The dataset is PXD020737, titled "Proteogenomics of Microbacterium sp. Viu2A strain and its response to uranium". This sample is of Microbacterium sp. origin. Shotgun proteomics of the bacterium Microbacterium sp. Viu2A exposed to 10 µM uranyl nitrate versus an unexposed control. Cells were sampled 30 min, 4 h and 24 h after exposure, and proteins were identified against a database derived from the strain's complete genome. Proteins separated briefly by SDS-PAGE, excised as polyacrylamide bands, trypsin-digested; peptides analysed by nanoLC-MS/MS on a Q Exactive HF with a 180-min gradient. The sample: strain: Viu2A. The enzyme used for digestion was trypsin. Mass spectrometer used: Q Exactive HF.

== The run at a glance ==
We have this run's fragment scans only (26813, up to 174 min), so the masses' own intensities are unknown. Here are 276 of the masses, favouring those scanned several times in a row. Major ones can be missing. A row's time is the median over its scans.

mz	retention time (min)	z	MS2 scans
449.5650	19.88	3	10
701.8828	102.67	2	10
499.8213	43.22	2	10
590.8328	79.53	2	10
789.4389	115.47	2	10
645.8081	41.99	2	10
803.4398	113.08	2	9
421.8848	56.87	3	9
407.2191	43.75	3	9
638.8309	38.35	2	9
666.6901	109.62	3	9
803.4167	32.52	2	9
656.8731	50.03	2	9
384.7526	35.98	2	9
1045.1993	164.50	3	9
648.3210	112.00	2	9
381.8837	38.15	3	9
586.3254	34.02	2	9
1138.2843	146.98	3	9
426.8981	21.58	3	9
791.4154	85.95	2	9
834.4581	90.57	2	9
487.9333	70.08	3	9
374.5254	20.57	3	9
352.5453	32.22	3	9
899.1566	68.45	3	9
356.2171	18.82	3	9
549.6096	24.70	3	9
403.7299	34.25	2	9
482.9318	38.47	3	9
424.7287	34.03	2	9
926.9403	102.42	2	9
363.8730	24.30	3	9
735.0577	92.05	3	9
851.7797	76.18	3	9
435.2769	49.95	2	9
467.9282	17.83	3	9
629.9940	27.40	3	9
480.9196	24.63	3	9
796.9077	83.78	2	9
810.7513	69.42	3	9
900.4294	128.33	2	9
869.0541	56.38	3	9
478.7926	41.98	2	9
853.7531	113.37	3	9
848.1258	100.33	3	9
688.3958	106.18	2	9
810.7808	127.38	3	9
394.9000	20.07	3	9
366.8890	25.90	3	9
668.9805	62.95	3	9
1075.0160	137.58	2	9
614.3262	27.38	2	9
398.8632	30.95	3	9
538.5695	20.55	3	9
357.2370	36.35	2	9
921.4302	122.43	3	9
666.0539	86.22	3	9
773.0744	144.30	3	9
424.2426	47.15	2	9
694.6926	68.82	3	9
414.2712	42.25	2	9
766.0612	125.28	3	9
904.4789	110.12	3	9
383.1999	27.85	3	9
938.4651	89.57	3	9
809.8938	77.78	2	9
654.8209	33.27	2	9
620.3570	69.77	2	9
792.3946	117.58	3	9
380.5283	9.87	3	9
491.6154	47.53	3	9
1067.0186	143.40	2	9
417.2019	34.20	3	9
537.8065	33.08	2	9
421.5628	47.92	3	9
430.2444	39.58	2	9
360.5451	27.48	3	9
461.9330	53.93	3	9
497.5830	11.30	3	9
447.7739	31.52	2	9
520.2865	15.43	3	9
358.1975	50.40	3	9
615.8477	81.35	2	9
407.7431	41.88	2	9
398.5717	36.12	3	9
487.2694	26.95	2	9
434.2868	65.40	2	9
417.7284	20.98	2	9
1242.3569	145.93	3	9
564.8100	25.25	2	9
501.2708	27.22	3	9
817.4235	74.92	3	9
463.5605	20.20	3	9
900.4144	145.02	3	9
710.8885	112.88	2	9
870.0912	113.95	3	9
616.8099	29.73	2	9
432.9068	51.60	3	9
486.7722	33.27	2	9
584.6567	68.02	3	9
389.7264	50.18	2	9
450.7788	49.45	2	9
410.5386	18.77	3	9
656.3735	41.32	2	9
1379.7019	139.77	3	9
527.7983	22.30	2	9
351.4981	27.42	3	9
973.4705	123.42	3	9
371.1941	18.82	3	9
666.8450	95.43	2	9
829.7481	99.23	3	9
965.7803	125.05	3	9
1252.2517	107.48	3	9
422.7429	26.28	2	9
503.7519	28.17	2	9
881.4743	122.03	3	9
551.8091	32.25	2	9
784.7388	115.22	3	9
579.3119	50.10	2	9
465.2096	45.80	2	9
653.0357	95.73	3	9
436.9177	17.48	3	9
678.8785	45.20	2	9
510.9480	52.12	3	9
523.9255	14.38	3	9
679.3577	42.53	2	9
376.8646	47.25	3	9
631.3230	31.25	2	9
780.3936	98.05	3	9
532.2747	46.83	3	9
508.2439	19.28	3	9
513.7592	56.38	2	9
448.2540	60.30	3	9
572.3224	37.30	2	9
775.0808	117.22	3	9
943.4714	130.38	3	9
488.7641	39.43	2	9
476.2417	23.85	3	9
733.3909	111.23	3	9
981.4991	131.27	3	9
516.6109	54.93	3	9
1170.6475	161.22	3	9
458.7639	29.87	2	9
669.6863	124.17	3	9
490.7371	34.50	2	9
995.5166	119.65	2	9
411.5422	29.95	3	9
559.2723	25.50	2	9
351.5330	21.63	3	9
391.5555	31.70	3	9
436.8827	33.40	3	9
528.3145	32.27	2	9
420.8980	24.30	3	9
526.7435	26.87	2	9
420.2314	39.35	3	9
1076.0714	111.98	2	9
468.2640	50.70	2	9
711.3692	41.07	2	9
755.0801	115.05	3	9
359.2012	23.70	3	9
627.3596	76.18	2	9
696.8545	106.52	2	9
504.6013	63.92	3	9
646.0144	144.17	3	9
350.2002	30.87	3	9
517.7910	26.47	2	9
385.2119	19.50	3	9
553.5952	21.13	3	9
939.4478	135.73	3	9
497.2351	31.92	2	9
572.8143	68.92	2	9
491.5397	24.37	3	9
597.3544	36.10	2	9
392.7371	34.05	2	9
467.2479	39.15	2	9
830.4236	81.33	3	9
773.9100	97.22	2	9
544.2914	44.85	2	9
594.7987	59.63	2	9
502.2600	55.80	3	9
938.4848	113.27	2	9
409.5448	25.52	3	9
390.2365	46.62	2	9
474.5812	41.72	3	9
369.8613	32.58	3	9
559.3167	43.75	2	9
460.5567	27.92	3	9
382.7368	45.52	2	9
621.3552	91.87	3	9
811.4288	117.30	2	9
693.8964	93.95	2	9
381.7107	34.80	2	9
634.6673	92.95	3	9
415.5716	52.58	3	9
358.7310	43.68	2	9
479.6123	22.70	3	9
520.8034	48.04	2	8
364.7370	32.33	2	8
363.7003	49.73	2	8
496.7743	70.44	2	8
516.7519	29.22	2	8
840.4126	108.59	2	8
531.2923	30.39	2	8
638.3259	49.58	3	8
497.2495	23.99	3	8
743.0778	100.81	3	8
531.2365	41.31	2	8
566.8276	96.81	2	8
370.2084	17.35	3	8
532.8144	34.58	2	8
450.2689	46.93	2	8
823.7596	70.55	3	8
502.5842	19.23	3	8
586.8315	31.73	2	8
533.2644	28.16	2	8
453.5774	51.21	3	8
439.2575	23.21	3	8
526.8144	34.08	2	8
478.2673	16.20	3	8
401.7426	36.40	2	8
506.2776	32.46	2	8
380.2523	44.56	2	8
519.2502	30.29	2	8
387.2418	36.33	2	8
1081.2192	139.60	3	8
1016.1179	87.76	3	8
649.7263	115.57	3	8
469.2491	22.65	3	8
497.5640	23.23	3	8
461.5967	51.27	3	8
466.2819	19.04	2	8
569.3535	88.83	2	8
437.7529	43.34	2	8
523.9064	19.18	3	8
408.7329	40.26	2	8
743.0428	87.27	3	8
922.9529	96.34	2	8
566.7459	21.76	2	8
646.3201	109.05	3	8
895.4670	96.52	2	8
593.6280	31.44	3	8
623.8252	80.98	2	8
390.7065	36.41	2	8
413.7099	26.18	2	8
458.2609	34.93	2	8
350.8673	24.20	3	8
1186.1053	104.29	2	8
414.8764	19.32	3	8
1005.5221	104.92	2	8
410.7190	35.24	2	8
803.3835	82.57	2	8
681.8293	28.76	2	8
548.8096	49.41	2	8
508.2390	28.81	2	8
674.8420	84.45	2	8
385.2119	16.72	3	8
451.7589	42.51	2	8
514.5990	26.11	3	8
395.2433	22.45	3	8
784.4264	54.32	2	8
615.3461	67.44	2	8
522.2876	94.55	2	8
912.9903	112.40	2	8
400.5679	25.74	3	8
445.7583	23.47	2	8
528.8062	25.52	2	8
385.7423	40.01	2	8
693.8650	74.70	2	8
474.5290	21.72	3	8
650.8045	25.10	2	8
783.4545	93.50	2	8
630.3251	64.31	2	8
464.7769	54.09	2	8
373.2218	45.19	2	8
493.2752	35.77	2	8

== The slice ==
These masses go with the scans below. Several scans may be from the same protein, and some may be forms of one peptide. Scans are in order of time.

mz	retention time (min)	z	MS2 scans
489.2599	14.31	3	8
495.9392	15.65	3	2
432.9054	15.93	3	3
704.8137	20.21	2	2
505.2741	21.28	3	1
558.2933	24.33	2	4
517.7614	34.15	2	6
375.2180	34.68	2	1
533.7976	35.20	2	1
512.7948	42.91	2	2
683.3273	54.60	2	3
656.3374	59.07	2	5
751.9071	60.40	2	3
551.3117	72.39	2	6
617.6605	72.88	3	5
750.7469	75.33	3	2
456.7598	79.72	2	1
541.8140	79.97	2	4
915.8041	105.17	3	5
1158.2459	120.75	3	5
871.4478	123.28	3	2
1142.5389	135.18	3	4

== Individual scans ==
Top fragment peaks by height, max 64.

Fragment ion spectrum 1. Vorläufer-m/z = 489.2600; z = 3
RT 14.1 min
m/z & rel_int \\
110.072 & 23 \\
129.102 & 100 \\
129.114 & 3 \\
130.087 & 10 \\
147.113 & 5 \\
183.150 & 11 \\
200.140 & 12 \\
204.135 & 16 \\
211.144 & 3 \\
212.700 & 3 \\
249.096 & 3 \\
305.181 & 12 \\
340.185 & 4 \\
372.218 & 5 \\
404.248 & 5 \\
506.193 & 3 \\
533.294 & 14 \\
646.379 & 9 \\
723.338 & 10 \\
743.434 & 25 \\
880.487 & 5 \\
ID: AKEEQHPIEVTGK
Reliability: 99%
Could also be: n/a
Protein: Ketol-acid reductoisomerase (ilvC, A0ACD4B1R5, Microbacterium maritypicum)
Identified fragments: Imm-H = 110.072, y1-H2O = 129.102, y1-NH3 = 130.087, y1 = 147.113, PI-CO internal = 183.150, b2 = 200.140, y2 = 204.135, PI internal = 211.144, y3 = 305.181, PIE internal = 340.185, y7^2 = 372.218, y4 = 404.248, y5 = 533.294, y6 = 646.379, b6 = 723.338, y7 = 743.434, y8 = 880.487

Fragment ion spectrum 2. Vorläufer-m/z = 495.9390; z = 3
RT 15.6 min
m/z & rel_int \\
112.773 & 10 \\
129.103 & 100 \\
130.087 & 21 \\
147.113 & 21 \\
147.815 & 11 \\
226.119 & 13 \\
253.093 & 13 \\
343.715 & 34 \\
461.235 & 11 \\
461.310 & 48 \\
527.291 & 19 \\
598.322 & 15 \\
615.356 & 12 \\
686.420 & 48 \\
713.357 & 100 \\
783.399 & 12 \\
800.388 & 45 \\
ID: GVRVDADSPQSVKK
Reliability: 90%
Could also be: n/a
Protein: NADH:ubiquinone oxidoreductase (MLI01_30250, A0A4Y4BCH9, Microbacterium maritypicum)
Identified fragments: a2 = 129.103, y1-NH3 = 130.087, y1 = 147.113, PQ internal = 226.119, y6^2 = 343.715, y4 = 461.310, b5 = 527.291, b6 = 598.322, y6 = 686.420, b7 = 713.357, b8 = 800.388

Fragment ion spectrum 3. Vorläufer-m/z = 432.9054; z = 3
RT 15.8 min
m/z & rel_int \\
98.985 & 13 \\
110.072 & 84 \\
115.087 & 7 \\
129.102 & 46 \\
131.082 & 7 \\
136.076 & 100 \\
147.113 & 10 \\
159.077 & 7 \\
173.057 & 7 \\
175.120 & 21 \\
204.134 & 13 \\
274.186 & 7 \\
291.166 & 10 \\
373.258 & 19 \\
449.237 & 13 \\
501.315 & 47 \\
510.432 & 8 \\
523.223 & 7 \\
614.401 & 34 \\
ID: KGDTSGHIQVVR
Reliability: 90%
Could also be: n/a
Protein: Phosphoribosyl-AMP cyclohydrolase (hisI, A0A4Y4B5G8, Microbacterium maritypicum)
Identified fragments: Imm-H = 110.072, GD internal = 173.057, y1 = 175.120, y2 = 274.186, y3 = 373.258, y4 = 501.315, y5 = 614.401

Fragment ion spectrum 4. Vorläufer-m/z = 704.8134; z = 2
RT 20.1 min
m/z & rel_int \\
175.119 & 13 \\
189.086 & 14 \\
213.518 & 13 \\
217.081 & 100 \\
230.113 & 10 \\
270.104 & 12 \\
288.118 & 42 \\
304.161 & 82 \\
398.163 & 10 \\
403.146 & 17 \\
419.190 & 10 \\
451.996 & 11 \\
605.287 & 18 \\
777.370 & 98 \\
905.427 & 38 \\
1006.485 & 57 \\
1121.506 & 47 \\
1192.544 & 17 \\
ID: TDADTQATSVDER
Reliability: 99%
Could also be: n/a
Protein: Phosphoribosyl-AMP cyclohydrolase (hisI, A0A4Y4B5G8, Microbacterium maritypicum)
Identified fragments: y1 = 175.119, a2 = 189.086, b2 = 217.081, TQ internal = 230.113, b3 = 288.118, y2 = 304.161, b4 = 403.146, y3 = 419.190, y5 = 605.287, y7 = 777.370, y8 = 905.427, y9 = 1006.485, y10 = 1121.506, y11 = 1192.544

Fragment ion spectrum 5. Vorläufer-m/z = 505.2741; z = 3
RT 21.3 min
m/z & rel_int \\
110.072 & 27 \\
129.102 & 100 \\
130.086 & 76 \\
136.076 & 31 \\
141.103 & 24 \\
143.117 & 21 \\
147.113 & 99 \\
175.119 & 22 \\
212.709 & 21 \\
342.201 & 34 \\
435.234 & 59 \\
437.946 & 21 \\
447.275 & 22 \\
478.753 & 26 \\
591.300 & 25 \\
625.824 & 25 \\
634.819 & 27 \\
ID: RGVRVDADSPQSVK
Reliability: 90%
Could also be: n/a
Protein: NADH:ubiquinone oxidoreductase (MLI01_30250, A0A4Y4BCH9, Microbacterium maritypicum)
Identified fragments: y1-H2O = 129.102, y1-NH3 = 130.086, y1 = 147.113, b6^2 = 342.201, b8^2 = 435.234, b9^2 = 478.753, b11^2 = 591.300, b12-H2O^2 = 625.824, b12^2 = 634.819

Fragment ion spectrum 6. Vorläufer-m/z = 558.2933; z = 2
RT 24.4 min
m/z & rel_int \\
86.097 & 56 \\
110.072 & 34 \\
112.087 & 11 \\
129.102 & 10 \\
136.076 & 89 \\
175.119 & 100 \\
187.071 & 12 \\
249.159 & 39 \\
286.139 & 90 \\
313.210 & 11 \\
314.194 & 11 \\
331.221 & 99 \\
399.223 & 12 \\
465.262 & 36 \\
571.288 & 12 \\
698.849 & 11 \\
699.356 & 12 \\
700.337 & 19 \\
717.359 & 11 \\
ID: ADVIEAADRR
Reliability: 99%
Could also be: n/a
Protein: Ornithine carbamoyltransferase (argF, A0ACD4B9J5, Microbacterium maritypicum)
Identified fragments: Imm-L/I = 86.097, Imm-R-NH3 = 112.087, y1 = 175.119, b2 = 187.071, b3 = 286.139, y2-H2O = 313.210, y2-NH3 = 314.194, y2 = 331.221, b4 = 399.223, y8^2 = 465.262, y5-NH3 = 571.288, y6-H2O = 699.356, y6-NH3 = 700.337, y6 = 717.359

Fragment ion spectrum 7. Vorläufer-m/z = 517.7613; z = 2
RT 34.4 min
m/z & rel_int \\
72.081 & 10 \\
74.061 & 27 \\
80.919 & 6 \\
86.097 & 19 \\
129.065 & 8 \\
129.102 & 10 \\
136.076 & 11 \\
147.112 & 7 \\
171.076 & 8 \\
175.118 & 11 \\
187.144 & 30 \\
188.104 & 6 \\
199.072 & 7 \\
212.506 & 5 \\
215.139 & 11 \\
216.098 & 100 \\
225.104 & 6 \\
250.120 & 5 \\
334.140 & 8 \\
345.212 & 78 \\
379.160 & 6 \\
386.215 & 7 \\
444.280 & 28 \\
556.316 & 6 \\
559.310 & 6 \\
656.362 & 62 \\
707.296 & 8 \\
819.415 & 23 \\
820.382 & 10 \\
ID: TNYPDVPTK
Reliability: 99%
Could also be: n/a
Protein: ABC transporter substrate-binding protein (F6W70_15615, A0A4Y4B383, Microbacterium maritypicum)
Identified fragments: Imm-V = 72.081, a1 = 74.061, y1-H2O = 129.102, Imm-Y = 136.076, y1 = 147.112, a2 = 188.104, b2-NH3 = 199.072, b2 = 216.098, y3 = 345.212, b3 = 379.160, y4 = 444.280, y5 = 559.310, y6 = 656.362, y7 = 819.415

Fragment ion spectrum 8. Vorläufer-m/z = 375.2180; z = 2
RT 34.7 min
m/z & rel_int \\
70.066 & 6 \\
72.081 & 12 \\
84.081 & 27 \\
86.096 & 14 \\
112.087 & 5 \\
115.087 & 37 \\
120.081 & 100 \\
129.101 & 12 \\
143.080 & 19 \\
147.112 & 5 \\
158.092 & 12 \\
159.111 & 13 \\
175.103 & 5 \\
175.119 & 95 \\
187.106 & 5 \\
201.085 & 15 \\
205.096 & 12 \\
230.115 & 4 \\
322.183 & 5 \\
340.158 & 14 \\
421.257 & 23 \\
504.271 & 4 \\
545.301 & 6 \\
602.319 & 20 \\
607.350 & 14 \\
ID: AASVVFR
Reliability: 98%
Could also be: n/a
Protein: SDR family oxidoreductase (F6W70_02640, A0AAD3X320, Microbacterium maritypicum)
Identified fragments: Imm-V = 72.081, Imm-R-NH3 = 112.087, a2 = 115.087, Imm-F = 120.081, b2 = 143.080, y1-NH3 = 158.092, SV-CO internal = 159.111, y1 = 175.119, SV internal = 187.106, b3 = 230.115, y2 = 322.183, y3 = 421.257, y5 = 607.350

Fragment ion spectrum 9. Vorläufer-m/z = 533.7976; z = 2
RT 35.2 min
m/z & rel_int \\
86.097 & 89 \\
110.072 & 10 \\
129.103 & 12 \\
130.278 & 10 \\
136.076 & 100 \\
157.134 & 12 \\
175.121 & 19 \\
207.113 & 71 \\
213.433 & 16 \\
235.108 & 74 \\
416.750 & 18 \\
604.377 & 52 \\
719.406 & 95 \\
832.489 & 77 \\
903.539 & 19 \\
ID: YAIDSTKLR
Reliability: 99%
Could also be: n/a
Protein: dTDP-glucose 4,6-dehydratase (rfbB, A0AAJ5V9M6, Microbacterium maritypicum)
Identified fragments: Imm-L/I = 86.097, Imm-Y = 136.076, y1 = 175.121, a2 = 207.113, b2 = 235.108, y7^2 = 416.750, y5 = 604.377, y6 = 719.406, y7 = 832.489, y8 = 903.539

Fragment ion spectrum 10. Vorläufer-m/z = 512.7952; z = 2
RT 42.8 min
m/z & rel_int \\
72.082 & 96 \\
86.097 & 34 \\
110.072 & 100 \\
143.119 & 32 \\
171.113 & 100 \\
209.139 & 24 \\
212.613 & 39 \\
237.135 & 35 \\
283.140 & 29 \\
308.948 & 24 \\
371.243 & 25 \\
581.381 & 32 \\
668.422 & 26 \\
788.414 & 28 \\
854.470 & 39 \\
ID: VAADSPIPVR
Reliability: 90%
Could also be: n/a
Protein: Glycosyltransferase family 2 protein (PWF71_02980, A0AAJ6AR67, Microbacterium maritypicum)
Identified fragments: Imm-V = 72.082, Imm-L/I = 86.097, a2 = 143.119, b2 = 171.113, y3 = 371.243, y5 = 581.381, y6 = 668.422, y8 = 854.470

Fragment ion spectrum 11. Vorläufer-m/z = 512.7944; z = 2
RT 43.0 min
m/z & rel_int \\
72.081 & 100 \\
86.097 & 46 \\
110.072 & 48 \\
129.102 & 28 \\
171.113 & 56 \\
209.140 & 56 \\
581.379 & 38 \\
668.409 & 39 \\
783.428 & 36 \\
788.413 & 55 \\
Same precursor as scan 10 and at about the same time. Recurring here: scan 10's b2, y5 and y6.
ID: VAADSPIPVR
Reliability: 90%
Could also be: n/a
Protein: Glycosyltransferase family 2 protein (PWF71_02980, A0AAJ6AR67, Microbacterium maritypicum)
Identified fragments: Imm-V = 72.081, Imm-L/I = 86.097, b2 = 171.113, y5 = 581.379, y6 = 668.409, y7 = 783.428

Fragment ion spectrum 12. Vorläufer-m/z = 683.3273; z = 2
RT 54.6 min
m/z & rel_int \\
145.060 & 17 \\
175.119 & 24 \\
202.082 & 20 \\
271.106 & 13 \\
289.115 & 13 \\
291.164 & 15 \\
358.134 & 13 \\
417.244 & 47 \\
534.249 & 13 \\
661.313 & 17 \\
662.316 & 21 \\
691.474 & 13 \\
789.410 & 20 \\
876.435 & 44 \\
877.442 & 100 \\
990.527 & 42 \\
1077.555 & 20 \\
ID: no confident match

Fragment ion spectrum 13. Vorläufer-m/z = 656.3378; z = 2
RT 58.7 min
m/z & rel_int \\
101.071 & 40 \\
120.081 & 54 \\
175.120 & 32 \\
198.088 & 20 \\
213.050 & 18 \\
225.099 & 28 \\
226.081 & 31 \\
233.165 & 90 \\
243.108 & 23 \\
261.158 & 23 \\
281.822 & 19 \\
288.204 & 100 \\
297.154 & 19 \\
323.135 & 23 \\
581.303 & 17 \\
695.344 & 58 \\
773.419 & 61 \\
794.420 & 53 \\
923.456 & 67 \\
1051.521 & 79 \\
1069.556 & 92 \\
ID: FLQEVNATAYR
Reliability: 99%
Could also be: n/a
Protein: 1,4-alpha-glucan branching enzyme GlgB (glgB, A0A4Y4B6P6, Microbacterium maritypicum)
Identified fragments: Imm-Q = 101.071, Imm-F = 120.081, y1 = 175.120, a2 = 233.165, b2 = 261.158, y5 = 581.303, y6 = 695.344, y7 = 794.420, y8 = 923.456, y9 = 1051.521

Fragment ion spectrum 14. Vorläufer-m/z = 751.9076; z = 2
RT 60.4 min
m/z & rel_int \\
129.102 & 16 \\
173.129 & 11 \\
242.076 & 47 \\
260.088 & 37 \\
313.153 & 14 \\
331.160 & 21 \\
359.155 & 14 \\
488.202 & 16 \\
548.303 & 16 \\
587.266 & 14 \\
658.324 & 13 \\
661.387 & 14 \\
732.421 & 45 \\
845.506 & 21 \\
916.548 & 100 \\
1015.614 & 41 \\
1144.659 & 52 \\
ID: DSGVEVAIALKEGSK
Reliability: 99%
Could also be: n/a
Protein: Ketol-acid reductoisomerase (ilvC, A0ACD4B1R5, Microbacterium maritypicum)
Identified fragments: y1-H2O = 129.102, b3-H2O = 242.076, b3 = 260.088, a4 = 331.160, b4 = 359.155, b5 = 488.202, y5 = 548.303, b6 = 587.266, y6 = 661.387, y7 = 732.421, y8 = 845.506, y9 = 916.548, y10 = 1015.614, y11 = 1144.659

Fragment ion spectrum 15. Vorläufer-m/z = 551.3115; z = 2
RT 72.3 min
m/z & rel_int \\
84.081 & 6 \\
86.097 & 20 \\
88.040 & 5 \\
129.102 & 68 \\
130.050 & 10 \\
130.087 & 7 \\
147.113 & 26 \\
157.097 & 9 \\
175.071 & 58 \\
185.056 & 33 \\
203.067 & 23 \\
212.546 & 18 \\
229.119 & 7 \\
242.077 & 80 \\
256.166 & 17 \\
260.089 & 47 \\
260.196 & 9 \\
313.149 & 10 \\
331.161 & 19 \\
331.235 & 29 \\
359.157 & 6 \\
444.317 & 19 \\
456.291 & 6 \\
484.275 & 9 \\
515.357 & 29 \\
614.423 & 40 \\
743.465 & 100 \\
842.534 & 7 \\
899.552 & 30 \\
Relative to scan 14, this peptide measures about 401.19 Da lighter. The peaks in common include scan 14's b3 and b4. Shifted by that mass: scan 14's y5 to 147.113 (y1 here), y6 to 260.196 (y2 here), y7 to 331.235 (y3 here), y8 to 444.317 (y4 here), y9 to 515.357 (y5 here).
ID: DSGVEVAIALK
Reliability: 99%
Could also be: n/a
Protein: Ketol-acid reductoisomerase (ilvC, A0ACD4B1R5, Microbacterium maritypicum)
Identified fragments: Imm-K-NH3 = 84.081, Imm-L/I = 86.097, a1 = 88.040, y1-H2O = 129.102, y1-NH3 = 130.087, y1 = 147.113, GV internal = 157.097, a2 = 175.071, b2-H2O = 185.056, b2 = 203.067, VE internal = 229.119, b3-H2O = 242.077, AIA internal = 256.166, b3 = 260.089, y2 = 260.196, a4 = 331.161, y3 = 331.235, b4 = 359.157, y4 = 444.317, y5 = 515.357, y6 = 614.423, y7 = 743.465, y8 = 842.534, y9 = 899.552

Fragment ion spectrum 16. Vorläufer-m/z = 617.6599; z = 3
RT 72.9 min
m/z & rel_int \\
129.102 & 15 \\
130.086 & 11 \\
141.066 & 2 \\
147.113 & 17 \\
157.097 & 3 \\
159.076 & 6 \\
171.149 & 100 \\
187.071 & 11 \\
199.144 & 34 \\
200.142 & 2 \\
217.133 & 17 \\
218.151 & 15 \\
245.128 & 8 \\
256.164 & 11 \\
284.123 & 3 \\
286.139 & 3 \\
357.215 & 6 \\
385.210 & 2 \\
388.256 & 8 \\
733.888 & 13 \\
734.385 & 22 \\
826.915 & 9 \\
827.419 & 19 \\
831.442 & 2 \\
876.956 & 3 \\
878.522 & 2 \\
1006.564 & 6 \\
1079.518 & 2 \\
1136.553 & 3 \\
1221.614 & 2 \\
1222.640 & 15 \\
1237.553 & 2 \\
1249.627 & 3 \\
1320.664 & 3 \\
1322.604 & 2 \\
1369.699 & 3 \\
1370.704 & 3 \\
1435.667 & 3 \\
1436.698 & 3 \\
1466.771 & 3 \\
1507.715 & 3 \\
ID: VVGEPFSEERYGIGLAK
Reliability: 99%
Could also be: n/a
Protein: ABC transporter substrate-binding protein (F6W70_15615, A0A4Y4B383, Microbacterium maritypicum)
Identified fragments: y1-H2O = 129.102, y1-NH3 = 130.086, y1 = 147.113, VG internal = 157.097, GE-CO internal = 159.076, a2 = 171.149, GE internal = 187.071, b2 = 199.144, PF-CO internal = 217.133, y2 = 218.151, PF internal = 245.128, b3 = 256.164, GEP internal = 284.123, VGE internal = 286.139, a4 = 357.215, b4 = 385.210, y4 = 388.256, y13^2 = 733.888, y13^2 isotope = 734.385, y15^2 = 826.915, y9 = 1006.564, y11 = 1222.640, y12 = 1369.699, y12 isotope = 1370.704, y13 = 1466.771

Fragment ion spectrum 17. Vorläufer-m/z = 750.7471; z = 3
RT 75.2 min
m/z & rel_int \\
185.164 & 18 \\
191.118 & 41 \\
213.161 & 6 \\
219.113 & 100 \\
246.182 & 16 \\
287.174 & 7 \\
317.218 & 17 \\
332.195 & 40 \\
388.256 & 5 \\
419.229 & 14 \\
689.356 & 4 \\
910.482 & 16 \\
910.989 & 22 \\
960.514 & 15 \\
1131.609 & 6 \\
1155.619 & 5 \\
ID: FAIVSSTSVARPLAGGANYAAVK
Reliability: 90%
Could also be: n/a
Protein: SDR family oxidoreductase (F6W70_02640, A0AAD3X320, Microbacterium maritypicum)
Identified fragments: IV-CO internal = 185.164, a2 = 191.118, IV internal = 213.161, b2 = 219.113, y2 = 246.182, y3 = 317.218, b3 = 332.195, y4 = 388.256, y19^2 = 910.482, y19^2 isotope = 910.989, y12 = 1131.609

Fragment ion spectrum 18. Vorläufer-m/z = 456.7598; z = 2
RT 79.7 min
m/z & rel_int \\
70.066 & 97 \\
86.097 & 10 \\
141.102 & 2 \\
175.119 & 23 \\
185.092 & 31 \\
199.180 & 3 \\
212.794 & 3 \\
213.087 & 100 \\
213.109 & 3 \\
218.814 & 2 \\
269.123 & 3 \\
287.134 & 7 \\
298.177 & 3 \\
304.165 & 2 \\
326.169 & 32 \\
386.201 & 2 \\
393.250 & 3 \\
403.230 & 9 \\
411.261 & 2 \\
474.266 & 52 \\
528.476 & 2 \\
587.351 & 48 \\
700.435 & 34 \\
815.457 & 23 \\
ID: PDIIAVER
Reliability: 99%
Could also be: n/a
Protein: Ketol-acid reductoisomerase (ilvC, A0ACD4B1R5, Microbacterium maritypicum)
Identified fragments: Imm-P = 70.066, Imm-L/I = 86.097, y1 = 175.119, a2 = 185.092, b2 = 213.087, y2-NH3 = 287.134, a3 = 298.177, y2 = 304.165, b3 = 326.169, y3-NH3 = 386.201, y3 = 403.230, y4 = 474.266, y5 = 587.351, y6 = 700.435, y7 = 815.457

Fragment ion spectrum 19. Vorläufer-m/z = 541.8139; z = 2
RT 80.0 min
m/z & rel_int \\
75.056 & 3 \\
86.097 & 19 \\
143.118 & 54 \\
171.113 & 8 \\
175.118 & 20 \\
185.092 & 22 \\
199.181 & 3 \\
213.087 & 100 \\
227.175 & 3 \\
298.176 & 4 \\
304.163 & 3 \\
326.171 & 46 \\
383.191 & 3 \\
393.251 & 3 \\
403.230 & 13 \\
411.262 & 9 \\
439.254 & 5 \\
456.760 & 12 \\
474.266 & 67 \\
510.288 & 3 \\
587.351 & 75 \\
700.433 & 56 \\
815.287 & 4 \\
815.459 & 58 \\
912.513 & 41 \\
Compared with scan 18, the neutral mass is about 170.11 Da heavier. Recurring here: scan 18's y1, y2, y3, y4, y5, y6 and y7. Shifted by that mass: that scan's b2 to 383.191 (b4 here).
ID: GIPDIIAVER
Reliability: 99%
Could also be: n/a
Protein: Ketol-acid reductoisomerase (ilvC, A0ACD4B1R5, Microbacterium maritypicum)
Identified fragments: Imm-L/I = 86.097, a2 = 143.118, b2 = 171.113, y1 = 175.118, PD-CO internal = 185.092, II-CO internal = 199.181, PD internal = 213.087, II internal = 227.175, y2 = 304.163, IPD internal = 326.171, b4 = 383.191, y3 = 403.230, IPDI internal = 439.254, y8^2 = 456.760, y4 = 474.266, PDIIA internal = 510.288, y5 = 587.351, y6 = 700.433, y7 = 815.459, y8 = 912.513

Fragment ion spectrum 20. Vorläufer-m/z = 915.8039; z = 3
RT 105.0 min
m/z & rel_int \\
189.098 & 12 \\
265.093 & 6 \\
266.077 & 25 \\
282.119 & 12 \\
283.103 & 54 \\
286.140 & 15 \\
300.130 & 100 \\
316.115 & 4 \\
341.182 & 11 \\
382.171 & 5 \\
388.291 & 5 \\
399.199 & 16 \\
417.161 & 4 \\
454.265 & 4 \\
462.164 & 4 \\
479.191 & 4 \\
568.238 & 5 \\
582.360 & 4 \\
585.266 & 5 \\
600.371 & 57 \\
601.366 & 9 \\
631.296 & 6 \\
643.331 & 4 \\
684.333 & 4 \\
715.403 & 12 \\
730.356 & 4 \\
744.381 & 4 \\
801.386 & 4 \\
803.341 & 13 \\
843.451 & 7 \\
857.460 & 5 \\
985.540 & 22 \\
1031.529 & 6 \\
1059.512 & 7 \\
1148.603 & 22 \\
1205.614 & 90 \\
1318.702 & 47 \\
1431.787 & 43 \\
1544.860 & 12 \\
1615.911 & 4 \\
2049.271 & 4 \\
ID: NGQVDAVTTDEAILIGYAAQDPDKLK
Reliability: 99%
Could also be: n/a
Protein: ABC transporter substrate-binding protein (F6W70_15615, A0A4Y4B383, Microbacterium maritypicum)
Identified fragments: b3-H2O = 282.119, b3-NH3 = 283.103, VDA internal = 286.140, b3 = 300.130, DEA internal = 316.115, PDK internal = 341.182, b4-NH3 = 382.171, y3 = 388.291, b4 = 399.199, TDEA internal = 417.161, PDKL internal = 454.265, b6-NH3 = 568.238, y5-H2O = 582.360, b6 = 585.266, y5 = 600.371, b7 = 684.333, y6 = 715.403, y7 = 843.451, y9 = 985.540, y19^2 = 1031.529, y10 = 1148.603, y11 = 1205.614, y12 = 1318.702, y13 = 1431.787, y14 = 1544.860, y15 = 1615.911

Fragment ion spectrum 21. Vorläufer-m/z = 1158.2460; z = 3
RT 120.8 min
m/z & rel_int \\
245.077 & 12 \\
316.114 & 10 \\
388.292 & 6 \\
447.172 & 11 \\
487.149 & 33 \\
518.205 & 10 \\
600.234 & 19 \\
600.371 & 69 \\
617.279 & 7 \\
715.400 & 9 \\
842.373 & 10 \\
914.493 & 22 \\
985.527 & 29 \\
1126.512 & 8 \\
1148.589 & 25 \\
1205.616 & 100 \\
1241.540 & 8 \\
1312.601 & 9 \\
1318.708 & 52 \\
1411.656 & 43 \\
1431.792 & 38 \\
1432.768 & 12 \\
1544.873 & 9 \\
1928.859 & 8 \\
Compared with scan 20, the neutral mass is about 727.33 Da heavier. The peaks in common include scan 20's y5, y6, y9, y10, y11, y12, y13 and y14. Moved by the same mass: that scan's b4 to 1126.512 (b10 here), b7 to 1411.656 (b13 here).
ID: C[+39.9949]VEDLKNGQVDAVTTDEAILIGYAAQDPDKLK
Reliability: 70%
Could also be: n/a
Protein: ABC transporter substrate-binding protein (F6W70_15615, A0A4Y4B383, Microbacterium maritypicum), if the peptide is right
Identified fragments: ED internal = 245.077, DEA internal = 316.114, y3 = 388.292, TTDE internal = 447.172, b4 = 487.149, b5 = 600.234, y5 = 600.371, y6 = 715.400, b7 = 842.373, y8 = 914.493, y9 = 985.527, b10 = 1126.512, y10 = 1148.589, y11 = 1205.616, b11 = 1241.540, y12 = 1318.708, b13 = 1411.656, y13 = 1431.792, y14 = 1544.873, b18 = 1928.859

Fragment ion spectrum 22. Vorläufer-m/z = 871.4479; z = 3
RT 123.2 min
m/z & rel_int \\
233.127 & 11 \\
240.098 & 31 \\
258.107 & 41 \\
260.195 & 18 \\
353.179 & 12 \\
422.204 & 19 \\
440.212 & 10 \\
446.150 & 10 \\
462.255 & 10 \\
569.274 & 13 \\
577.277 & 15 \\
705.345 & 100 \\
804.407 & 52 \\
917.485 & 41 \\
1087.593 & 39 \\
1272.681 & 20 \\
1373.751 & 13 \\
ID: EQISFAGPYFVTGQGLLVGADSDIK
Reliability: 90%
Could also be: n/a
Protein: ABC transporter substrate-binding protein (F6W70_15615, A0A4Y4B383, Microbacterium maritypicum)
Identified fragments: b2-H2O = 240.098, b2 = 258.107, y2 = 260.195, y7^2 = 353.179, b4-H2O = 440.212, y4 = 462.255, y5 = 577.277, y7 = 705.345, y8 = 804.407, y9 = 917.485, y11 = 1087.593, y13 = 1272.681, y14 = 1373.751

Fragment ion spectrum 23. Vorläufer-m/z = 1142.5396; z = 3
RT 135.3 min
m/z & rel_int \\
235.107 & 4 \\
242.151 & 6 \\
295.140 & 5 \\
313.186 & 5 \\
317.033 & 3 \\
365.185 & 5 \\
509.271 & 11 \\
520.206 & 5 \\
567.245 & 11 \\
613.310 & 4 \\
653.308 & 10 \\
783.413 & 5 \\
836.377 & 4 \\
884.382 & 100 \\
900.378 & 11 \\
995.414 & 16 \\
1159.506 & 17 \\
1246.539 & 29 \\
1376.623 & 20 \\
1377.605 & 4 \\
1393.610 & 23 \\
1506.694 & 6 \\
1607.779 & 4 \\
ID: no reliable match

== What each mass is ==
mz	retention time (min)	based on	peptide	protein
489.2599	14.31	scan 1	AKEEQHPIEVTGK	ilvC
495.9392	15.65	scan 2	GVRVDADSPQSVKK	NADH:ubiquinone oxidoreductase (A0A4Y4BCH9)
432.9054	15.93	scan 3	KGDTSGHIQVVR	hisI
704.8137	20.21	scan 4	TDADTQATSVDER	hisI
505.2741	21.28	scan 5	RGVRVDADSPQSVK	NADH:ubiquinone oxidoreductase (A0A4Y4BCH9)
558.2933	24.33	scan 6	ADVIEAADRR	argF
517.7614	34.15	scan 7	TNYPDVPTK	ABC transporter substrate-binding protein (A0A4Y4B383)
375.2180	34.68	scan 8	AASVVFR	SDR family oxidoreductase (A0AAD3X320)
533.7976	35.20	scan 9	YAIDSTKLR	rfbB
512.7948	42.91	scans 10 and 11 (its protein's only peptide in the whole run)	VAADSPIPVR	Glycosyltransferase family 2 protein (A0AAJ6AR67) (rests on one peptide)
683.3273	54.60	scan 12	unknown	-
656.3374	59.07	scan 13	FLQEVNATAYR	glgB
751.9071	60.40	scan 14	DSGVEVAIALKEGSK	ilvC
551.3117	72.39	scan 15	DSGVEVAIALK	ilvC
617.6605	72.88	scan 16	VVGEPFSEERYGIGLAK	ABC transporter substrate-binding protein (A0A4Y4B383)
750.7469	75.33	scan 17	FAIVSSTSVARPLAGGANYAAVK	SDR family oxidoreductase (A0AAD3X320)
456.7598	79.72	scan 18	PDIIAVER	ilvC
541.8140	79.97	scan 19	GIPDIIAVER	ilvC
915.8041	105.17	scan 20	NGQVDAVTTDEAILIGYAAQDPDKLK	ABC transporter substrate-binding protein (A0A4Y4B383)
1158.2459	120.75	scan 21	C[+39.9949]VEDLKNGQVDAVTTDEAILIGYAAQDPDKLK (uncertain)	ABC transporter substrate-binding protein (A0A4Y4B383), if the peptide is right
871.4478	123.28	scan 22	EQISFAGPYFVTGQGLLVGADSDIK	ABC transporter substrate-binding protein (A0A4Y4B383)
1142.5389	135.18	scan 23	unknown	-

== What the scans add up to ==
- Scans 1, 14, 15, 18 and 19: 5 peptides of Ketol-acid reductoisomerase (ilvC, A0ACD4B1R5, Microbacterium maritypicum). These scans cover residues 39-53, 147-156 and 308-320 of its 342 residues.
- Scans 2 and 5: 2 peptides of NADH:ubiquinone oxidoreductase (MLI01_30250, A0A4Y4BCH9, Microbacterium maritypicum). These scans cover residues 58-72 of its 99 residues.
- Scans 3 and 4: 2 peptides of Phosphoribosyl-AMP cyclohydrolase (hisI, A0A4Y4B5G8, Microbacterium maritypicum). These scans cover residues 2-14 and 71-82 of its 126 residues.
- Scans 7, 16, 20 and 22: 4 peptides of ABC transporter substrate-binding protein (F6W70_15615, A0A4Y4B383, Microbacterium maritypicum). These scans cover residues 148-172, 197-205 and 219-261 of its 305 residues. Scan 21 may belong here too.
- Scans 8 and 17: 2 peptides of SDR family oxidoreductase (F6W70_02640, A0AAD3X320, Microbacterium maritypicum). These scans cover residues 132-154 and 181-187 of its 219 residues.